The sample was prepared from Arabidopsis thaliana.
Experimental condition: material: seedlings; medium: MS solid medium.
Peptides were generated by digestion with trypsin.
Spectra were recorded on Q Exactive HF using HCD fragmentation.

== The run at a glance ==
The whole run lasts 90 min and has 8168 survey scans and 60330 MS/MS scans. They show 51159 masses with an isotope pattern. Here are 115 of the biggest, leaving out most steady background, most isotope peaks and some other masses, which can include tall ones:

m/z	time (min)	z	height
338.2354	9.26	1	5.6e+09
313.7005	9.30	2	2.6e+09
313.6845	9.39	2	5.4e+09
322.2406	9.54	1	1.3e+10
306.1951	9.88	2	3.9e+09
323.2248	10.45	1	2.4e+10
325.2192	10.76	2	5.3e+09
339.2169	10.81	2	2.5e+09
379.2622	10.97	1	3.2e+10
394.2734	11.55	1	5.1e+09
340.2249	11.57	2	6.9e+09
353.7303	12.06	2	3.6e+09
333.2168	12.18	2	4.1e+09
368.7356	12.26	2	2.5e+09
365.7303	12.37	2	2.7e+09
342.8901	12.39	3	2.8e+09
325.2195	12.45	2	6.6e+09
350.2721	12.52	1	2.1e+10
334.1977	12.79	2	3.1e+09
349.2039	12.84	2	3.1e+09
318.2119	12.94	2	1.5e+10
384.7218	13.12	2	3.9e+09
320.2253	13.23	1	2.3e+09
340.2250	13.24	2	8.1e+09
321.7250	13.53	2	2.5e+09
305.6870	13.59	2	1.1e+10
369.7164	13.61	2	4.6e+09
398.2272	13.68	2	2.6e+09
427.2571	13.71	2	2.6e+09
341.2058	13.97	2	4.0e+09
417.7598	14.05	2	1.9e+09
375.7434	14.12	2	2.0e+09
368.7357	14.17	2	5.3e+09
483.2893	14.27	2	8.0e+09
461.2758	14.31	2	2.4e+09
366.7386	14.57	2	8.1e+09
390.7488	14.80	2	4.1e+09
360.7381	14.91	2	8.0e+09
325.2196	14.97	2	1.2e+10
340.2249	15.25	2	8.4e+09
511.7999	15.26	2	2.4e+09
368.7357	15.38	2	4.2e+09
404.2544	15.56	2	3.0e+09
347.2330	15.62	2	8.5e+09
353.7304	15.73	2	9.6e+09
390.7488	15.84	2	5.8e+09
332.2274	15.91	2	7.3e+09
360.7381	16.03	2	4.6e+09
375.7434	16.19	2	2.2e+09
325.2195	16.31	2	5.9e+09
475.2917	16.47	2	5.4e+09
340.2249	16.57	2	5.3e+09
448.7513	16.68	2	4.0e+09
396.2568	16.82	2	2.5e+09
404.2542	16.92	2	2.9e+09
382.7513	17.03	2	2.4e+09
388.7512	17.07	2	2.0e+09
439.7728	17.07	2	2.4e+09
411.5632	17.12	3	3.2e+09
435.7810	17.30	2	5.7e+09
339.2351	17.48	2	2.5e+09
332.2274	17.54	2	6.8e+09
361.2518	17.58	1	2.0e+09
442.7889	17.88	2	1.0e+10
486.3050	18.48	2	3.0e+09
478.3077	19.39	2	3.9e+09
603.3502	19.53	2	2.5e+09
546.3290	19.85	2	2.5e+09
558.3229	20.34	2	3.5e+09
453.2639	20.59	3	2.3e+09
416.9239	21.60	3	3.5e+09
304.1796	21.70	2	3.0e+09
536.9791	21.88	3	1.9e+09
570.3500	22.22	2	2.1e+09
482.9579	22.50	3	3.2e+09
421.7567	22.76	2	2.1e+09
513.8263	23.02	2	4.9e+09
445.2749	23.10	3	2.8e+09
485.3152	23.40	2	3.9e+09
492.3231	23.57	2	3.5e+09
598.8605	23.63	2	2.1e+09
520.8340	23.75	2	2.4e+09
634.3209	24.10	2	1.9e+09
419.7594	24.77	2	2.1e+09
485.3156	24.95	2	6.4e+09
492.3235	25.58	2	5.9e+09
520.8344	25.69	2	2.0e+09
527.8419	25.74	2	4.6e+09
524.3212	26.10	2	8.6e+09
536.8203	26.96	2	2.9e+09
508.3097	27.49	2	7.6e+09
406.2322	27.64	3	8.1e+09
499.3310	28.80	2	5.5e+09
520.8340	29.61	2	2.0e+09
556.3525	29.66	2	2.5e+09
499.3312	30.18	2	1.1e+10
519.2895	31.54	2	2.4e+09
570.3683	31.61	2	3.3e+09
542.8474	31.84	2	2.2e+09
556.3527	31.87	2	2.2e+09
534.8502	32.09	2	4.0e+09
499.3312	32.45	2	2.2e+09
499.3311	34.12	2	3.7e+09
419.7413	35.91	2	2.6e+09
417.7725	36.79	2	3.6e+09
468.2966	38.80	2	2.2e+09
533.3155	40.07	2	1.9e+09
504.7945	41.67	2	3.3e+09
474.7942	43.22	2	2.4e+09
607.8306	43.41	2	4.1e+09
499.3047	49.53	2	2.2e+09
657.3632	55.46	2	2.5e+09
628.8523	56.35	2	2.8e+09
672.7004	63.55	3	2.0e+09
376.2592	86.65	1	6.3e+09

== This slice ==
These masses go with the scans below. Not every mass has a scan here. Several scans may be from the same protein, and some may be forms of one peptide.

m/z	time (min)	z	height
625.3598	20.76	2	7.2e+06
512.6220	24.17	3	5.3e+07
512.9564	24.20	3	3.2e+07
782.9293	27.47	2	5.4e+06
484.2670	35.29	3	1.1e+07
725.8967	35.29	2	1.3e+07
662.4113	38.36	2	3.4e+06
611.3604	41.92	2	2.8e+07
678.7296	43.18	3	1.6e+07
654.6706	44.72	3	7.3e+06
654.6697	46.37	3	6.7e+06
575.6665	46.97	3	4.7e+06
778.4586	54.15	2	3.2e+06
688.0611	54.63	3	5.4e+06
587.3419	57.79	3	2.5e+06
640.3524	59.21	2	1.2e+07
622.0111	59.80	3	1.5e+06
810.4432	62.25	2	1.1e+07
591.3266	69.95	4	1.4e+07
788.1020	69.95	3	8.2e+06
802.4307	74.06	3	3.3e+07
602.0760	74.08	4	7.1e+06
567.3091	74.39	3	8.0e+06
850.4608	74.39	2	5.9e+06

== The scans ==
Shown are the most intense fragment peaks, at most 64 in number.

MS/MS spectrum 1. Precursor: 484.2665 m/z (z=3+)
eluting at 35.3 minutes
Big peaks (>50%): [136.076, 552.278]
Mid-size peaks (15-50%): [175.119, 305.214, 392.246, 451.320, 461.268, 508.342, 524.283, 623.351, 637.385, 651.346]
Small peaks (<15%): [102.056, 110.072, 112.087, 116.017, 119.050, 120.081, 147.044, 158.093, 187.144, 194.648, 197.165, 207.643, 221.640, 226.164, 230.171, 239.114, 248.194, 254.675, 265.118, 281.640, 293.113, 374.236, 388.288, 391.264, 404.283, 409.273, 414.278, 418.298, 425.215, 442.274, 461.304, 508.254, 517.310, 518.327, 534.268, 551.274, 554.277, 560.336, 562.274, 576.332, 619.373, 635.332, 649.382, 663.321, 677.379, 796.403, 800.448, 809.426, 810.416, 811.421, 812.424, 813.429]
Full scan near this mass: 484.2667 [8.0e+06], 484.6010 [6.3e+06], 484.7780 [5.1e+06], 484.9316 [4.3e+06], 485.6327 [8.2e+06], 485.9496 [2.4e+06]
Peak assignments: 451.320: y1, 226.164: y1 2+, 508.342: y2, 254.675: y2 2+, 637.385: y3, 800.448: y4, 392.246: b1, 552.278: b2, 651.346: b3, 619.373: y3-H2O, 534.268: b2-H2O, 796.403: b4-H2O, 524.283: a2, 623.351: a3, 265.118: YE-CO internal, 293.113: YE internal, 102.056: Imm-E, 136.076: Imm-Y, 305.214: intact tag
Candidates, best first:
1. (+304.21)-SC(+57.02)VYEGK(+304.21), probability 99%

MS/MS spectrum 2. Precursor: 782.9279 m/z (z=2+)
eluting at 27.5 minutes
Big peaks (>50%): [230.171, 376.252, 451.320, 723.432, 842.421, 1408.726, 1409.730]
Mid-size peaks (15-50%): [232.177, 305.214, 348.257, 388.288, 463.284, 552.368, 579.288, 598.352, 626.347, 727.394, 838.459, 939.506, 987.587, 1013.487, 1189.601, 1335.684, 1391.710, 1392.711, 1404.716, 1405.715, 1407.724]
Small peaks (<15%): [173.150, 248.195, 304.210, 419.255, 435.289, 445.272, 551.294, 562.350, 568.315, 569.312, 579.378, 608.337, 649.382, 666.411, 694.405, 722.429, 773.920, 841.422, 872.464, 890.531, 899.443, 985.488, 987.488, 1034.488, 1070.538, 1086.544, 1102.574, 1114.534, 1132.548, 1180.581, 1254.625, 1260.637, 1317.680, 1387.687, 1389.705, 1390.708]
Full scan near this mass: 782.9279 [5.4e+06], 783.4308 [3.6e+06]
Peak assignments: 451.320: y1, 552.368: y2, 666.411: y3, 723.432: y4, 838.459: y5, 939.506: y6, 1102.574: y7, 1189.601: y8, 376.252: b1, 463.284: b2, 626.347: b3, 727.394: b4, 842.421: b5, 899.443: b6, 1013.487: b7, 1114.534: b8, 649.382: y3-NH3, 445.272: b2-H2O, 608.337: b3-H2O, 348.257: a1, 435.289: a2, 598.352: a3, 985.488: a7, 1086.544: a8, 773.920: parent-H2O 2+, 305.214: intact tag
Candidates, best first:
1. (+304.21)-ASYTDGNTK(+304.21), probability 99%

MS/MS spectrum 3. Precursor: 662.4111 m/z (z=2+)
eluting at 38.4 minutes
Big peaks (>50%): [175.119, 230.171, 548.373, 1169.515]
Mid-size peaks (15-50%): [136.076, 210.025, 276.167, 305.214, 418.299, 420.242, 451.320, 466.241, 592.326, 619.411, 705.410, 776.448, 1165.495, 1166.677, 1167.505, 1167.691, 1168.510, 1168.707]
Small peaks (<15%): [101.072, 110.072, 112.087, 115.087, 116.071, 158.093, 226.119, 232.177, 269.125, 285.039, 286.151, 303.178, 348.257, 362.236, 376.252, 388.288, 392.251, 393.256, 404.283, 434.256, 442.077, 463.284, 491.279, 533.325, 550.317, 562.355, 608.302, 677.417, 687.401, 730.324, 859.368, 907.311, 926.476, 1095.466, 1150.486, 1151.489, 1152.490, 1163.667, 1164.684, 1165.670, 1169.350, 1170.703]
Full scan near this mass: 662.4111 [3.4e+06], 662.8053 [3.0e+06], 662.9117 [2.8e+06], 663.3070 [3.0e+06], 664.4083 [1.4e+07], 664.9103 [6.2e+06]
Peak assignments: 451.320: y1, 548.373: y2, 619.411: y3, 420.242: b1, 491.279: b2, 592.326: b3, 705.410: b4, 776.448: b5, 687.401: b4-H2O, 392.251: a1, 463.284: a2, 677.417: a4, 305.214: intact tag
Candidates, best first:
1. (+304.21)-DATLAPK(+304.21), probability 99%

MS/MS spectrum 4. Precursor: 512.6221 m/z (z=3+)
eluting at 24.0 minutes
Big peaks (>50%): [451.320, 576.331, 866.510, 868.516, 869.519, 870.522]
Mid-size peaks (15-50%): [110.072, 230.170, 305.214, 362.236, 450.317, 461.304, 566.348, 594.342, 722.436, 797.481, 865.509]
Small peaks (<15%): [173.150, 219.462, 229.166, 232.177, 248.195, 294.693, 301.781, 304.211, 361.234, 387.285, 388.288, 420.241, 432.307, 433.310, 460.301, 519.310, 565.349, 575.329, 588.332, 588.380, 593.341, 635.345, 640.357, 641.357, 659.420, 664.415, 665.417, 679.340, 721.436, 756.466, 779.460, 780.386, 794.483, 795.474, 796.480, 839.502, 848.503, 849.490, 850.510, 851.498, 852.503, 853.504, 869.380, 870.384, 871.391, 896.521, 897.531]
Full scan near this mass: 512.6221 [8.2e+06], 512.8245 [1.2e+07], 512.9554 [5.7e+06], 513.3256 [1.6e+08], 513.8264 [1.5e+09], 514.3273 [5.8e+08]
Peak assignments: 451.320: y1, 588.380: y2, 294.693: y2 2+, 659.420: y3, 756.466: y4, 420.241: b1, 519.310: b2, 679.340: b3, 780.386: b4, 433.310: y1-H2O, 839.502: y5-H2O, 110.072: Imm-H, 305.214: intact tag
Candidates, best first:
1. (+304.21)-DVC(+57.02)TPAHK(+304.21), probability 99%

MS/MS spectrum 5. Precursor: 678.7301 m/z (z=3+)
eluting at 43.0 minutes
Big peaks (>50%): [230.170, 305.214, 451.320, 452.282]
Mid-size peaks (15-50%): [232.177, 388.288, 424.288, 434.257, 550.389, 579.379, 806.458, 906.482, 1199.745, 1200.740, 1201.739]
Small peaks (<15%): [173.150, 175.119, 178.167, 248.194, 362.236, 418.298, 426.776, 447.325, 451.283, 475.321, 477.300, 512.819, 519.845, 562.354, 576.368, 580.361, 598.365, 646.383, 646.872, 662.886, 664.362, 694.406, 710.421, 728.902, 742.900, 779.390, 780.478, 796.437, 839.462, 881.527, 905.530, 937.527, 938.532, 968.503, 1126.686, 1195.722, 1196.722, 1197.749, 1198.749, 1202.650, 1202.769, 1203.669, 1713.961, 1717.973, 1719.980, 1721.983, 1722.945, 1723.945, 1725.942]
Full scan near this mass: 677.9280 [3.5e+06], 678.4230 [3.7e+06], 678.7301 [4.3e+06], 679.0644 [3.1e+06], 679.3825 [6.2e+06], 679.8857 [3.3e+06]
Peak assignments: 451.320: y1, 550.389: y2, 710.421: y3, 839.462: y4, 968.503: y5, 434.257: b1, 477.300: b3 2+, 1195.722: b5, 598.365: b5 2+, 662.886: b6 2+, 742.900: b7 2+, 305.214: intact tag, 1196.722: b5 isotope
Candidates, best first:
1. (+304.21)-EK(+304.21)SIEEC(+57.02)VK(+304.21), probability 99%

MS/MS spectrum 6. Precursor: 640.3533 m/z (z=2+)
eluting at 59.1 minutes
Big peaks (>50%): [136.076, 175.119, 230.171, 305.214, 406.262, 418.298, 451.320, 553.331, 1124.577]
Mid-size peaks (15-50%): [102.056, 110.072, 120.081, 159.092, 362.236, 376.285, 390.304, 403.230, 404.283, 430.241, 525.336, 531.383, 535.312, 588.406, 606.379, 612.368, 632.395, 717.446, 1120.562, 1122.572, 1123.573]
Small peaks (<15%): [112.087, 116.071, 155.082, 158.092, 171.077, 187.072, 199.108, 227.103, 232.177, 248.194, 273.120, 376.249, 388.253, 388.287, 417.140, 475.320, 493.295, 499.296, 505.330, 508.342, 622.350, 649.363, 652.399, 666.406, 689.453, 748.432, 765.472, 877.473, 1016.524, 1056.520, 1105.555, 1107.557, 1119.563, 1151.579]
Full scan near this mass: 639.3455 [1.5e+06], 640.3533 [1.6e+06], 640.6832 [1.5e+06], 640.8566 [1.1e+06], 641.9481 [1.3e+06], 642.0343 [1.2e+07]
Peak assignments: 175.119: y1, 403.230: y3, 362.236: b1, 649.363: b3, 748.432: b4, 877.473: b5, 158.092: y1-NH3, 273.120: y2-NH3, 102.056: Imm-E, 112.087: Imm-R-NH3, 159.092: Imm-W, 305.214: intact tag
Candidates, best first:
1. (+304.21)-GWTVEIDR, probability 90%
Likely also present: (+304.21)-TSLYGDDVVIVAAHR, charge 3, m/z 640.69; its peaks: 493.295: b2, 606.379: b3, 666.406: y6, 765.472: y7, 1056.520: b7

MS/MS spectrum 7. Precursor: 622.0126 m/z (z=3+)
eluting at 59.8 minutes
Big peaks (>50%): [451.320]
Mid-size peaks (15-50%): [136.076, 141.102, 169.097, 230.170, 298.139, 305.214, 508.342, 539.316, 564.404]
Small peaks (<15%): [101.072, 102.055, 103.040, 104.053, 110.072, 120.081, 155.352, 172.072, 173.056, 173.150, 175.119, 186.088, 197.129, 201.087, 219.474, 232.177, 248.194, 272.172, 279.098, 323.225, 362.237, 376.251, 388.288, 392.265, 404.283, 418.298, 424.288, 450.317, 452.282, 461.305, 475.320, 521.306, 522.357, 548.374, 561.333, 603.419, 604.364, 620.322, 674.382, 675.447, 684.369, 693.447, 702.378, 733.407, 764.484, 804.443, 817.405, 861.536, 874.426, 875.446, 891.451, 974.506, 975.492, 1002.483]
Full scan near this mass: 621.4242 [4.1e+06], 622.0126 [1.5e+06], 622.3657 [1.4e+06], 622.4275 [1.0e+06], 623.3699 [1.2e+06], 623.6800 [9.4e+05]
Peak assignments: none
Candidates, best first: no reliable match

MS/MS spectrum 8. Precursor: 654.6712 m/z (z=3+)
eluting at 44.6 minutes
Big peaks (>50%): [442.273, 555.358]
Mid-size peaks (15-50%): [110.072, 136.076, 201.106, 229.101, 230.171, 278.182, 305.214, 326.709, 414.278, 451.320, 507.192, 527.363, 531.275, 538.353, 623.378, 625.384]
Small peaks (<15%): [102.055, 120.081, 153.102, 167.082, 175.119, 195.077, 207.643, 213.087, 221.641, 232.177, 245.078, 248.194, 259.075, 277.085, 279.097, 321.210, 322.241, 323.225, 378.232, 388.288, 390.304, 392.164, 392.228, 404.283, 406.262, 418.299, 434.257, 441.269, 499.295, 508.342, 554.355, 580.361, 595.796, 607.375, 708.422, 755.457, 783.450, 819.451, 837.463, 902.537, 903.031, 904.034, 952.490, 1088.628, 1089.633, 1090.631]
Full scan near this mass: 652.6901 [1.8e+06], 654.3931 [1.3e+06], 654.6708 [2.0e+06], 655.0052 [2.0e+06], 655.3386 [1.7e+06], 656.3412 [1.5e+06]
Peak assignments: 451.320: y1, 538.353: y2, 625.384: y3, 442.273: b1, 221.641: b1 2+, 555.358: b2, 278.182: b2 2+, 326.709: b3 2+, 783.450: b4, 392.228: b4 2+, 531.275: b6 2+, 595.796: b7 2+, 607.375: y3-H2O, 708.422: y4-CH4SO, 837.463: y5-CH4SO, 952.490: y6-CH4SO, 414.278: a1, 527.363: a2, 755.457: a4, 201.106: PM-CO internal, 229.101: PM internal, 245.078: DE internal, 259.075: EM(+15.99)-H2O internal, 277.085: EM(+15.99) internal, 279.097: YD internal, 392.164: PMY internal, 507.192: PMYD internal, 102.055: Imm-E, 110.072: Imm-H, 136.076: Imm-Y, 305.214: intact tag
Candidates, best first:
1. (+304.21)-HLPMYDEM(+15.99)SSK(+304.21), probability 99%

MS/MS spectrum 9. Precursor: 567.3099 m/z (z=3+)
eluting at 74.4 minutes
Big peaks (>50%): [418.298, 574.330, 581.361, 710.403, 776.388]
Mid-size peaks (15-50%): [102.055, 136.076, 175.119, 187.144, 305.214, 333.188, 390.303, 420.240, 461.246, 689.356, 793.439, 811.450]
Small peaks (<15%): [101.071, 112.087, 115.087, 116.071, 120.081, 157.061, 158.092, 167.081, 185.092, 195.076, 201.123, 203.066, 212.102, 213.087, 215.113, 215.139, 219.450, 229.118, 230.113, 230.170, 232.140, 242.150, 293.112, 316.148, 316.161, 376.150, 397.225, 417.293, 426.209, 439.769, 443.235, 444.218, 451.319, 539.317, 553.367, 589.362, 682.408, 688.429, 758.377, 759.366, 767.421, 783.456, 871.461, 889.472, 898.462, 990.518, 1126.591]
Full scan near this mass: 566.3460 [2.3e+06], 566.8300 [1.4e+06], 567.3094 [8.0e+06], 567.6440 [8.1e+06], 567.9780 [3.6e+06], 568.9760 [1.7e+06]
Peak assignments: 175.119: y1, 232.140: y2, 333.188: y3, 461.246: y4, 574.330: y5, 689.356: y6, 776.388: y7, 889.472: y8, 990.518: y9, 418.298: b1, 581.361: b2, 710.403: b3, 811.450: b4, 1126.591: b7, 158.092: y1-NH3, 215.113: y2-NH3, 316.161: y3-NH3, 443.235: y4-H2O, 444.218: y4-NH3, 758.377: y7-H2O, 759.366: y7-NH3, 871.461: y8-H2O, 793.439: b4-H2O, 390.303: a1, 553.367: a2, 682.408: a3, 783.456: a4, 187.144: TL-CO internal, 201.123: LS internal, 203.066: SD internal, 212.102: QT-H2O internal, 215.139: TL internal, 229.118: DI internal, 230.113: QT internal, 242.150: IQ internal, 293.112: YE internal, 316.148: LSD internal, 101.071: Imm-Q, 102.055: Imm-E, 112.087: Imm-R-NH3, 136.076: Imm-Y, 305.214: intact tag
Candidates, best first:
1. (+304.21)-LYETLSDIQTGR, probability 99%

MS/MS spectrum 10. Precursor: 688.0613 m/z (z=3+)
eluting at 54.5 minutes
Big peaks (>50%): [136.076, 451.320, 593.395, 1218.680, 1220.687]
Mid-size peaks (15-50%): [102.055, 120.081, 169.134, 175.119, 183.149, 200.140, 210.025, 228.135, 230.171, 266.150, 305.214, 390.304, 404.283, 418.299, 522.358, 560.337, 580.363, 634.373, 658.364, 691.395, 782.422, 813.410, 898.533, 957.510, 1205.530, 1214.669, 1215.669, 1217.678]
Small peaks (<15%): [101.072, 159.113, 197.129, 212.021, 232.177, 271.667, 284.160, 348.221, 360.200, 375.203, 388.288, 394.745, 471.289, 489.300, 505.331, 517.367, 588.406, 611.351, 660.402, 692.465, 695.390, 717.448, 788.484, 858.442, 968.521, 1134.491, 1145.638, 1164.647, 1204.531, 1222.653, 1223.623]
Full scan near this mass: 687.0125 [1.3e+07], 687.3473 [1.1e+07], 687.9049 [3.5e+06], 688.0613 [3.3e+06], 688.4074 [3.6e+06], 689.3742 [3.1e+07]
Peak assignments: 451.320: y1, 580.363: y2, 695.390: y3, 782.422: y4, 968.521: y6, 1164.647: y8, 489.300: b2, 560.337: b3, 898.533: b6, 471.289: b2-H2O, 101.072: Imm-Q, 102.055: Imm-E, 305.214: intact tag
Candidates, best first:
1. (+304.21)-PSAQPLPVSVSDEK(+304.21), probability 99%

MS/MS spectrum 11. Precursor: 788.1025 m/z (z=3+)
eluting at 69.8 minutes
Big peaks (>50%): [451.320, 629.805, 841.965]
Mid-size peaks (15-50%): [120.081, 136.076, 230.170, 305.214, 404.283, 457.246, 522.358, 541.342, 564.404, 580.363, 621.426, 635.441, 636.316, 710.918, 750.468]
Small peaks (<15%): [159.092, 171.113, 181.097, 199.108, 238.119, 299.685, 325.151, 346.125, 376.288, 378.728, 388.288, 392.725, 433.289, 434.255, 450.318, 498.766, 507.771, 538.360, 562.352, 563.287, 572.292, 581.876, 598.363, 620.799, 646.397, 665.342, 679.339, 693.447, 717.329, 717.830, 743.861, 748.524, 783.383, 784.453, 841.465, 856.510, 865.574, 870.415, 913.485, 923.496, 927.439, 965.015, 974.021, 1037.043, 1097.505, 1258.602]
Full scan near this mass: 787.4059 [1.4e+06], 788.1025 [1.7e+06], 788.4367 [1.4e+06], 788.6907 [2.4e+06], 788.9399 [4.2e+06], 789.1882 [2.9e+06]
Peak assignments: 451.320: y1, 564.404: y2, 635.441: y3, 748.524: y4, 404.283: b1, 541.342: b2, 598.363: b3, 299.685: b3 2+, 392.725: b4 2+, 913.485: b5, 457.246: b5 2+, 507.771: b6 2+, 572.292: b7 2+, 1258.602: b8, 629.805: b8 2+, 679.339: b9 2+, 743.861: b10 2+, 498.766: b6-H2O 2+, 563.287: b7-H2O 2+, 620.799: b8-H2O 2+, 376.288: a1, 346.125: TED internal, 159.092: Imm-W, 305.214: intact tag
Candidates, best first:
1. (+304.21)-VHGWETEDVEQIAIK(+304.21), probability 99%

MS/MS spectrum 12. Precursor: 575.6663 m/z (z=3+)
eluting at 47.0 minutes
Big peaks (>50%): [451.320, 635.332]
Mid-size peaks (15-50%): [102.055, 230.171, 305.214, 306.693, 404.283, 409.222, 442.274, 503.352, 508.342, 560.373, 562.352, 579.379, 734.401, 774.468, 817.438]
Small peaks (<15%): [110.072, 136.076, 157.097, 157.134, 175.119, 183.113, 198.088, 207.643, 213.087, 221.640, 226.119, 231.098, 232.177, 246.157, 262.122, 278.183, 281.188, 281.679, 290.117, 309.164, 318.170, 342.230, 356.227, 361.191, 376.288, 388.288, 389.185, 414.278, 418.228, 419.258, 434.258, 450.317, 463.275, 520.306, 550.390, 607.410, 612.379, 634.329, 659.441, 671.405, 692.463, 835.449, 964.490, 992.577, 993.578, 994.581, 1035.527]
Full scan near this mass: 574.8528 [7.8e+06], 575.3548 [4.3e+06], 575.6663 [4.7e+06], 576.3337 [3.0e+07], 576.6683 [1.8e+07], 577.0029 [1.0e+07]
Peak assignments: 451.320: y1, 508.342: y2, 671.405: y3, 442.274: b1, 221.640: b1 2+, 278.183: b2 2+, 612.379: b3, 306.693: b3 2+, 356.227: b4 2+, 463.275: b6 2+, 414.278: a1, 102.055: Imm-E, 110.072: Imm-H, 136.076: Imm-Y, 305.214: intact tag
Candidates, best first:
1. (+304.21)-HLGVVDEYGK(+304.21), probability 99%
Likely also present: (+304.21)-NTDVTEAIQK(+304.21), charge 3, m/z 576.33; its peaks: 520.306: b2, 579.379: y2, 635.332: b3, 692.463: y3, 734.401: b4, 835.449: b5, 964.490: b6, 1035.527: b7

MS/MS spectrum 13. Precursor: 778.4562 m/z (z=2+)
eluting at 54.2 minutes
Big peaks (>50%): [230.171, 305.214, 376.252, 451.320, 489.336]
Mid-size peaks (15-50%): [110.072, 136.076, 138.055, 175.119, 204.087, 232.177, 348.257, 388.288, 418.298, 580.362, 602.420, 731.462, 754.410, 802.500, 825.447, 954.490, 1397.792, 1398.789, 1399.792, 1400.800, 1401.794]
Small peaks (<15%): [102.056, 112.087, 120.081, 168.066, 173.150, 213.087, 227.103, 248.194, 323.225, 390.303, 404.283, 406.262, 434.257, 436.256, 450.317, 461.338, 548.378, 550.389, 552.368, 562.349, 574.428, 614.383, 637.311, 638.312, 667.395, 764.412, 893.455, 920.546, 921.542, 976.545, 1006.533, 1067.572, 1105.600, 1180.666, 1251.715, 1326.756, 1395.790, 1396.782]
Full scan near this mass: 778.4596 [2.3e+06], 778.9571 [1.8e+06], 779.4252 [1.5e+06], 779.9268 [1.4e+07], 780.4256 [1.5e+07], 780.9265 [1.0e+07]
Peak assignments: 451.320: y1, 550.389: y2, 418.298: b1, 562.349: b3, 764.412: b5, 893.455: b6, 1006.533: b7, 1105.600: b8, 390.303: a1, 102.056: Imm-E, 305.214: intact tag
Candidates, best first:
1. (+304.21)-LSGSDELVK(+304.21), probability 70%
2. (+304.21)-AIEITGSEK(+304.21), probability 10%
More than one peptide fits the precursor and some of the fragments.

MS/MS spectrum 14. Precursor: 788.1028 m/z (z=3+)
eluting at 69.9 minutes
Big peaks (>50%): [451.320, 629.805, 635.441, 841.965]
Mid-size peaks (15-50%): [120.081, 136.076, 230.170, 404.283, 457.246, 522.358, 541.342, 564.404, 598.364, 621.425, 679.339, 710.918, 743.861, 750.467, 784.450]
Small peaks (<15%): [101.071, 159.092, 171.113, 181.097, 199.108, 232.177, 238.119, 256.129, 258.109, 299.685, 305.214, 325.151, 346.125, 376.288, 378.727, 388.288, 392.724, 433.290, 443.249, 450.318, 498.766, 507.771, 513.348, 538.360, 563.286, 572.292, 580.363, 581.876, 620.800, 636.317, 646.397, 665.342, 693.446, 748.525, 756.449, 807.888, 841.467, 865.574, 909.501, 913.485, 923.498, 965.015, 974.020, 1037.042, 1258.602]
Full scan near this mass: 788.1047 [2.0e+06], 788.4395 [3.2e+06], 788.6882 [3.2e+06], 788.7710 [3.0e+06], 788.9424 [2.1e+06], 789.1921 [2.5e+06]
Same precursor as scan 11 and at about the same time. The peaks in common include scan 11's b8, b8 2+, b9 2+, b10 2+, y1, y2, y3 and y4.
Peak assignments: 451.320: y1, 564.404: y2, 635.441: y3, 748.525: y4, 404.283: b1, 541.342: b2, 598.364: b3, 299.685: b3 2+, 392.724: b4 2+, 913.485: b5, 457.246: b5 2+, 507.771: b6 2+, 572.292: b7 2+, 1258.602: b8, 629.805: b8 2+, 679.339: b9 2+, 743.861: b10 2+, 807.888: b11 2+, 498.766: b6-H2O 2+, 563.286: b7-H2O 2+, 620.800: b8-H2O 2+, 376.288: a1, 513.348: a2, 258.109: EQ internal, 346.125: TED internal, 101.071: Imm-Q, 159.092: Imm-W, 305.214: intact tag
Candidates, best first:
1. (+304.21)-VHGWETEDVEQIAIK(+304.21), probability 99%

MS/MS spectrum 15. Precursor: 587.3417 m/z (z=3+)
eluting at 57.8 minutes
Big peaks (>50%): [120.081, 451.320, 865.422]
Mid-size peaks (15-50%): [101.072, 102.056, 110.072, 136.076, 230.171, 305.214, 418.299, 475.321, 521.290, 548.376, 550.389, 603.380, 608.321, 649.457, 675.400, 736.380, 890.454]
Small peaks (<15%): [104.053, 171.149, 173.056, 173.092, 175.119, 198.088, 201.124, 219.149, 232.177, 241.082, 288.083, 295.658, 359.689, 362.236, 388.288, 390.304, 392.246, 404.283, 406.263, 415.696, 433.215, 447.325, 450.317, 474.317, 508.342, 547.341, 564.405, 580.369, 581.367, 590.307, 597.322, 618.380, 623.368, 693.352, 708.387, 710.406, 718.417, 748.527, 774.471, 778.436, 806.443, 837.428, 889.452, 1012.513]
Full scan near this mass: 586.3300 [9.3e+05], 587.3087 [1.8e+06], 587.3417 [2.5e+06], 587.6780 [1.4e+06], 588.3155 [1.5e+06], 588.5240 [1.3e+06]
Peak assignments: 451.320: y1, 550.389: y2, 649.457: y3, 748.527: y4, 392.246: b1, 521.290: b2, 608.321: b3, 736.380: b4, 865.422: b5, 590.307: b3-H2O, 708.387: a4, 837.428: a5, 101.072: Imm-Q, 102.056: Imm-E, 120.081: Imm-F, 305.214: intact tag
Candidates, best first:
1. (+304.21)-SESQEFVVVK(+304.21), probability 99%

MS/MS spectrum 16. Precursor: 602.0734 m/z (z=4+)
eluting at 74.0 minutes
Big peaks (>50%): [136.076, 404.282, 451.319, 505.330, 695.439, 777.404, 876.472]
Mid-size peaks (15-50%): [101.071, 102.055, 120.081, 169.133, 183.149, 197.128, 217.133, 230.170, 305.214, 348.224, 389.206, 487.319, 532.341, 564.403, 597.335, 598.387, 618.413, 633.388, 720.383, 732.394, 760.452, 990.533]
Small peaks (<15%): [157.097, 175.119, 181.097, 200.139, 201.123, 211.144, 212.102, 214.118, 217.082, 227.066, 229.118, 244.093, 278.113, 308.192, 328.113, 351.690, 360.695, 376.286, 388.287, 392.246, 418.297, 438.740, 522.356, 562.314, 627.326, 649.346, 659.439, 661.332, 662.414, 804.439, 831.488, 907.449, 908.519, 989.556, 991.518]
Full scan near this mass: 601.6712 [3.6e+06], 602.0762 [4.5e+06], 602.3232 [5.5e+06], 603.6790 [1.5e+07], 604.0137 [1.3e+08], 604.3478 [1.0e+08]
Peak assignments: 451.319: y1, 598.387: y2, 695.439: y3, 348.224: y3 2+, 404.282: b1, 505.330: b2, 633.388: b3, 876.472: b5, 989.556: b6, 487.319: b2-H2O, 376.286: a1, 169.133: VP-CO internal, 197.128: VP internal, 201.123: DL-CO internal, 214.118: NV internal, 217.082: DT internal, 229.118: DL internal, 244.093: QD internal, 278.113: YN internal, 101.071: Imm-Q, 102.055: Imm-E, 120.081: Imm-F, 136.076: Imm-Y, 305.214: intact tag
Candidates, best first:
1. (+304.21)-VTQQDLEDTYNVPFK(+304.21), probability 90%

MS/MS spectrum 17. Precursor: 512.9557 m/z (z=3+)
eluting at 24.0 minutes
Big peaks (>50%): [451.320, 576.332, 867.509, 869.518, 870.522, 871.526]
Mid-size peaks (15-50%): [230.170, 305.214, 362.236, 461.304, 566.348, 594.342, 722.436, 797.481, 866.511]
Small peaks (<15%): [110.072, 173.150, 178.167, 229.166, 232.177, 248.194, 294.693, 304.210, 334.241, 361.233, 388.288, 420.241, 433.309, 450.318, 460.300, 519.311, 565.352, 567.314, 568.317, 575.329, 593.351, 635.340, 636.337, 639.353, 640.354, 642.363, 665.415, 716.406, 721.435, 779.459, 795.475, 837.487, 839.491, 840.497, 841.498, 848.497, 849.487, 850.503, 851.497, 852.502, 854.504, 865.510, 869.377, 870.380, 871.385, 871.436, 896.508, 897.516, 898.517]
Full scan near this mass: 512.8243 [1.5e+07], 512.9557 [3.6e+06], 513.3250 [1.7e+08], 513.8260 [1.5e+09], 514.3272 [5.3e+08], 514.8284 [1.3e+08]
Peak assignments: none
Candidates, best first: none found

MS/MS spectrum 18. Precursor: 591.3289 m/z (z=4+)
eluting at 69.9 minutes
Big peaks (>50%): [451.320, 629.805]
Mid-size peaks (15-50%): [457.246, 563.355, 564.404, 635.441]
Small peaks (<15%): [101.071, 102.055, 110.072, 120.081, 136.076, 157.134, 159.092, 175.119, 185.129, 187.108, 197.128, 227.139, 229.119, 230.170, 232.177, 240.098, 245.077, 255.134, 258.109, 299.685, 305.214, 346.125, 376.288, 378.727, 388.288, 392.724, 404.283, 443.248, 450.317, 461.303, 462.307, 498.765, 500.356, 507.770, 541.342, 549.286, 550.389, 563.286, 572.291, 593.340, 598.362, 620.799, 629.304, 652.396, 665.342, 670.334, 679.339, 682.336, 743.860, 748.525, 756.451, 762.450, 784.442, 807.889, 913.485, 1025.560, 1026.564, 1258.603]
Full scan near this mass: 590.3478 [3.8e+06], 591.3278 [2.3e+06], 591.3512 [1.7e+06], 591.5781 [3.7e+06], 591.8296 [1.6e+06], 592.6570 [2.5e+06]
The same neutral mass as scan 14, at another charge and at about the same time. Shared peaks include scan 14's b8 2+, b9 2+, b10 2+, b11 2+, y1, y2, y3 and y4.
Peak assignments: 451.320: y1, 564.404: y2, 635.441: y3, 748.525: y4, 404.283: b1, 541.342: b2, 598.362: b3, 299.685: b3 2+, 784.442: b4, 392.724: b4 2+, 913.485: b5, 457.246: b5 2+, 507.770: b6 2+, 572.291: b7 2+, 1258.603: b8, 629.805: b8 2+, 679.339: b9 2+, 743.860: b10 2+, 807.889: b11 2+, 498.765: b6-H2O 2+, 563.286: b7-H2O 2+, 620.799: b8-H2O 2+, 670.334: b9-H2O 2+, 376.288: a1, 756.451: a4, 157.134: IA-CO internal, 185.129: IA internal, 229.119: VE internal, 240.098: EQ-H2O internal, 245.077: ED internal, 258.109: EQ internal, 346.125: TED internal, 101.071: Imm-Q, 102.055: Imm-E, 110.072: Imm-H, 159.092: Imm-W, 305.214: intact tag
Candidates, best first:
1. (+304.21)-VHGWETEDVEQIAIK(+304.21), probability 99%

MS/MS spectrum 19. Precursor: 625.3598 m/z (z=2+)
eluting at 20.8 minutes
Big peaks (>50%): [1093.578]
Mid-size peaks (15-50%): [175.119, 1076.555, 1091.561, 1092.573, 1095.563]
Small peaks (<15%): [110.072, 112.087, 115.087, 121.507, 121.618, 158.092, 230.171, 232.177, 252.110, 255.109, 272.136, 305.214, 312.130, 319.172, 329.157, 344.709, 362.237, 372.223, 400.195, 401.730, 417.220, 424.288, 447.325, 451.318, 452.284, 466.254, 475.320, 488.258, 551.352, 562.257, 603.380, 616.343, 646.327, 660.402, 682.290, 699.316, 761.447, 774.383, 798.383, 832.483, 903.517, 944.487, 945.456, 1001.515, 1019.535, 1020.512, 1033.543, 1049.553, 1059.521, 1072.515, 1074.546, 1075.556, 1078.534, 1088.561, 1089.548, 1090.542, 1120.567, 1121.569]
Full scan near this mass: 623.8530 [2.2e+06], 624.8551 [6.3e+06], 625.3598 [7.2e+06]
Peak assignments: 175.119: y1, 417.220: y4, 488.258: y5, 646.327: y7, 774.383: y8, 362.237: b1, 475.320: b2, 603.380: b3, 660.402: b4, 761.447: b5, 832.483: b6, 903.517: b7, 158.092: y1-NH3, 272.136: y2-NH3, 329.157: y3-NH3, 400.195: y4-NH3, 447.325: a2, 616.343: parent-NH3 2+, 112.087: Imm-R-NH3, 305.214: intact tag
Candidates, best first:
1. (+304.21)-GLQGTAAGNR isolated at M+1, probability 90%

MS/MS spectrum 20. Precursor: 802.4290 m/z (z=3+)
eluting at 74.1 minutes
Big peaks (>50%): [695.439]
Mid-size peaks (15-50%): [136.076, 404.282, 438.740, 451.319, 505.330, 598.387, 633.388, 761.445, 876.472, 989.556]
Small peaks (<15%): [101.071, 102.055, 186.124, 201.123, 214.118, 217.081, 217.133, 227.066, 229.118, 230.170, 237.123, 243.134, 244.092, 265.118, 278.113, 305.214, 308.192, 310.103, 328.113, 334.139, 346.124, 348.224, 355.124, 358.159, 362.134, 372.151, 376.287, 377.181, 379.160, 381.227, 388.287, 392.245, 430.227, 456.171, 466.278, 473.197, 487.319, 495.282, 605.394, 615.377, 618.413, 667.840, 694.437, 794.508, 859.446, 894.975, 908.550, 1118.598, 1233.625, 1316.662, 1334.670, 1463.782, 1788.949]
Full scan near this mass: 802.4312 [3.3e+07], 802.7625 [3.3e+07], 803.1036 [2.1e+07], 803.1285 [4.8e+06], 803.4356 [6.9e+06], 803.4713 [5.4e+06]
The same neutral mass as scan 16, in a different charge state and at about the same time. Shared peaks include scan 16's b2, b3, b5, b6, y1, y2, y3 and y3 2+.
Peak assignments: 451.319: y1, 598.387: y2, 695.439: y3, 348.224: y3 2+, 794.508: y4, 908.550: y5, 404.282: b1, 505.330: b2, 633.388: b3, 761.445: b4, 876.472: b5, 989.556: b6, 1118.598: b7, 1233.625: b8, 1334.670: b9, 487.319: b2-H2O, 615.377: b3-H2O, 859.446: b5-NH3, 1316.662: b9-H2O, 376.287: a1, 605.394: a3, 186.124: NV-CO internal, 201.123: DL-CO internal, 214.118: NV internal, 217.081: DT internal, 229.118: DL internal, 237.123: TY-CO internal, 243.134: LE internal, 244.092: QD internal, 265.118: TY internal, 278.113: YN internal, 328.113: EDT-H2O internal, 346.124: EDT internal, 358.159: DLE internal, 372.151: QQD internal, 377.181: YNV internal, 379.160: TYN internal, 473.197: TQQD internal, 101.071: Imm-Q, 102.055: Imm-E, 136.076: Imm-Y, 305.214: intact tag
Candidates, best first:
1. (+304.21)-VTQQDLEDTYNVPFK(+304.21), probability 90%

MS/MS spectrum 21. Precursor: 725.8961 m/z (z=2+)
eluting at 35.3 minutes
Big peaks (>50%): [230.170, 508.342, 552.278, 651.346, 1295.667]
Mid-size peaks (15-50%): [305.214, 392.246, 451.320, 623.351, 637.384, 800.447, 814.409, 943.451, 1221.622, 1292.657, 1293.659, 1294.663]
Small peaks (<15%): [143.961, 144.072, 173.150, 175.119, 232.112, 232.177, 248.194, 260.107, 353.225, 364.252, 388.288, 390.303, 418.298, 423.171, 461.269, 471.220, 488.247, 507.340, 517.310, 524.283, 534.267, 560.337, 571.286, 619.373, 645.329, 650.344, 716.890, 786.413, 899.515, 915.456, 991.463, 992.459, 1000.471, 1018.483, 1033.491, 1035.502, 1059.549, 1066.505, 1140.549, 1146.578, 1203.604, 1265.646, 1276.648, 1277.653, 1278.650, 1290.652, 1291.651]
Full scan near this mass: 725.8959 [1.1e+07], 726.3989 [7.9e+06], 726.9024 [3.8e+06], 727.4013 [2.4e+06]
Same neutral mass as scan 1, at another charge and at about the same time. Recurring here: scan 1's b1, b2, b3, y1, y2, y3 and y4.
Peak assignments: 451.320: y1, 508.342: y2, 637.384: y3, 800.447: y4, 899.515: y5, 1059.549: y6, 392.246: b1, 552.278: b2, 651.346: b3, 814.409: b4, 943.451: b5, 1000.471: b6, 619.373: y3-H2O, 534.267: b2-H2O, 364.252: a1, 524.283: a2, 623.351: a3, 786.413: a4, 915.456: a5, 716.890: parent-H2O 2+, 232.112: C(+57.02)V-CO internal, 260.107: C(+57.02)V internal, 423.171: C(+57.02)VY internal, 305.214: intact tag
Candidates, best first:
1. (+304.21)-SC(+57.02)VYEGK(+304.21), probability 99%

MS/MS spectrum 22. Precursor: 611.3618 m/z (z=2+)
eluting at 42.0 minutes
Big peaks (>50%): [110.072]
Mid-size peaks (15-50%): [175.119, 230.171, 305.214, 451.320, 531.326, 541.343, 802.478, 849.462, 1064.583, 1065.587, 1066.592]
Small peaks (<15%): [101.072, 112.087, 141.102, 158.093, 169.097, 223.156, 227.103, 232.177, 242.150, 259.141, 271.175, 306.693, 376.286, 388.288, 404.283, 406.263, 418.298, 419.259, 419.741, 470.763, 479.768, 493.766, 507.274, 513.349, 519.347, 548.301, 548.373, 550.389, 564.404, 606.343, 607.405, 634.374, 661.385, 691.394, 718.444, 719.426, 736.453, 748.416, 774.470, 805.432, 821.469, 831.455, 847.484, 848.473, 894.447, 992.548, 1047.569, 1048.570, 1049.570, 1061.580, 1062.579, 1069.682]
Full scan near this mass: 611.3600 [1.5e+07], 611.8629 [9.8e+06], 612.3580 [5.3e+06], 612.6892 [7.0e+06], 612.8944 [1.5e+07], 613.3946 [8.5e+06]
Peak assignments: 175.119: y1, 802.478: y7, 507.274: b2, 606.343: b3, 719.426: b4, 847.484: b5, 158.093: y1-NH3, 259.141: y2-NH3, 101.072: Imm-Q, 112.087: Imm-R-NH3, 305.214: intact tag
Candidates, best first:
1. (+304.21)-DSVLQVTR, probability 90%
Likely also present: (+304.21)-TIDGGTHIEGVK(+304.21), charge 3, m/z 612.36; its peaks: 451.320: y1, 519.347: b2, 550.389: y2, 634.374: b3, 691.394: b4, 736.453: y4, 748.416: b5, 849.462: b6

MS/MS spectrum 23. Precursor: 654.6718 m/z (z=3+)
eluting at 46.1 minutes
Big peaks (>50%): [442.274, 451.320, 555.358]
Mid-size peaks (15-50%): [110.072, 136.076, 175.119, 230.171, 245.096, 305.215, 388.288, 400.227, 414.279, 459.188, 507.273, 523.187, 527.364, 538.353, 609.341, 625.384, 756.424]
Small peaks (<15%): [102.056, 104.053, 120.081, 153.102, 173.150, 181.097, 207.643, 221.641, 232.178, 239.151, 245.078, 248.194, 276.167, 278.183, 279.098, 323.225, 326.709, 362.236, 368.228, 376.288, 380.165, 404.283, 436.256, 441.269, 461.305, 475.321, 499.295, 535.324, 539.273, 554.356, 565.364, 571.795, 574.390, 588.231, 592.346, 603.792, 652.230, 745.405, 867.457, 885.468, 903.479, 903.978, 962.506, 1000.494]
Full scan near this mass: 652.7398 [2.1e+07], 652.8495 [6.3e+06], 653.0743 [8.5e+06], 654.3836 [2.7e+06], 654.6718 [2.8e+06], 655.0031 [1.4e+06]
Same precursor as scan 8, but 2 min later. A modification may sit on another residue here, which would move the fragments between the two sites. Recurring here: scan 8's b1, b1 2+, b2, b2 2+, b3 2+, y1, y2 and y3.
Peak assignments: 451.320: y1, 538.353: y2, 625.384: y3, 756.424: y4, 885.468: y5, 1000.494: y6, 442.274: b1, 221.641: b1 2+, 555.358: b2, 278.183: b2 2+, 326.709: b3 2+, 400.227: b4 2+, 962.506: b5, 539.273: b6 2+, 603.792: b7 2+, 867.457: y5-H2O, 414.279: a1, 527.364: a2, 245.078: DE internal, 245.096: PM(+15.99) internal, 279.098: YD internal, 523.187: PM(+15.99)YD internal, 652.230: PM(+15.99)YDE internal, 102.056: Imm-E, 104.053: Imm-M, 110.072: Imm-H, 136.076: Imm-Y, 305.215: intact tag
Candidates, best first:
1. (+304.21)-HLPM(+15.99)YDEMSSK(+304.21), probability 99%

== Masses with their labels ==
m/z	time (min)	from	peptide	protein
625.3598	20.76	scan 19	(+304.21)-GLQGTAAGNR isolated at M+1	BXL1
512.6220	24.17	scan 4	(+304.21)-DVC(+57.02)TPAHK(+304.21)	BXL1
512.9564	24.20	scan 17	no label	-
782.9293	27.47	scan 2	(+304.21)-ASYTDGNTK(+304.21)	ENODL15
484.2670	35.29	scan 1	(+304.21)-SC(+57.02)VYEGK(+304.21)	BXL1
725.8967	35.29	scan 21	(+304.21)-SC(+57.02)VYEGK(+304.21)	BXL1
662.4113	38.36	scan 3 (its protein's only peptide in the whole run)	(+304.21)-DATLAPK(+304.21)	hypothetical protein (A0A7G2FG75) (rests on one peptide)
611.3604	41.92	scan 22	(+304.21)-DSVLQVTR	ENODL15 (or a close relative)
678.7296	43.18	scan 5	(+304.21)-EK(+304.21)SIEEC(+57.02)VK(+304.21)	ADK2
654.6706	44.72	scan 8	(+304.21)-HLPMYDEM(+15.99)SSK(+304.21)	ADK2
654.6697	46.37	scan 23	(+304.21)-HLPM(+15.99)YDEMSSK(+304.21)	ADK2
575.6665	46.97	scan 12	(+304.21)-HLGVVDEYGK(+304.21)	BXL1
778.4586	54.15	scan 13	(+304.21)-LSGSDELVK(+304.21) (uncertain)	At5g28460 (or a close relative), if the peptide is right
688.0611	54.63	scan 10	(+304.21)-PSAQPLPVSVSDEK(+304.21)	BCAT4
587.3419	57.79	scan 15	(+304.21)-SESQEFVVVK(+304.21)	At5g28460
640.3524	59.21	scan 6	(+304.21)-GWTVEIDR	BCAT4
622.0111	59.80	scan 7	no label	-
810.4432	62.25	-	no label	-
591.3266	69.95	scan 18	(+304.21)-VHGWETEDVEQIAIK(+304.21)	ADK2
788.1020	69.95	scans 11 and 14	(+304.21)-VHGWETEDVEQIAIK(+304.21)	ADK2
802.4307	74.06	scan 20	(+304.21)-VTQQDLEDTYNVPFK(+304.21)	BXL1
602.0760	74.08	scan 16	(+304.21)-VTQQDLEDTYNVPFK(+304.21)	BXL1
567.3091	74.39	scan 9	(+304.21)-LYETLSDIQTGR	BCAT4
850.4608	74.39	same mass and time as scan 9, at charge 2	(+304.21)-LYETLSDIQTGR	BCAT4

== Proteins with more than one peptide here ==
- Scans 1, 4, 12, 16, 19, 20 and 21: 5 peptides of Beta-D-xylosidase 1 (BXL1, Q9FGY1). These scans cover residues 196-205, 235-256, 382-389 and 740-749 of its 774 residues.
- Scans 2 and 22: 2 peptides of Early nodulin-like protein 15 (ENODL15, Q9SZ51). These scans cover residues 70-77 and 90-98 of its 177 residues. 1 of the peptides could also come from a close relative.
- Scans 5, 8, 11, 14, 18 and 23: 3 peptides of Adenosine kinase 2 (ADK2, Q9LZG0). These scans cover residues 47-57, 233-247 and 313-321 of its 345 residues.
- Scans 6, 9 and 10: 3 peptides of Methionine aminotransferase BCAT4 (BCAT4, Q9LE06). These scans cover residues 3-16, 328-339 and 345-352 of its 354 residues.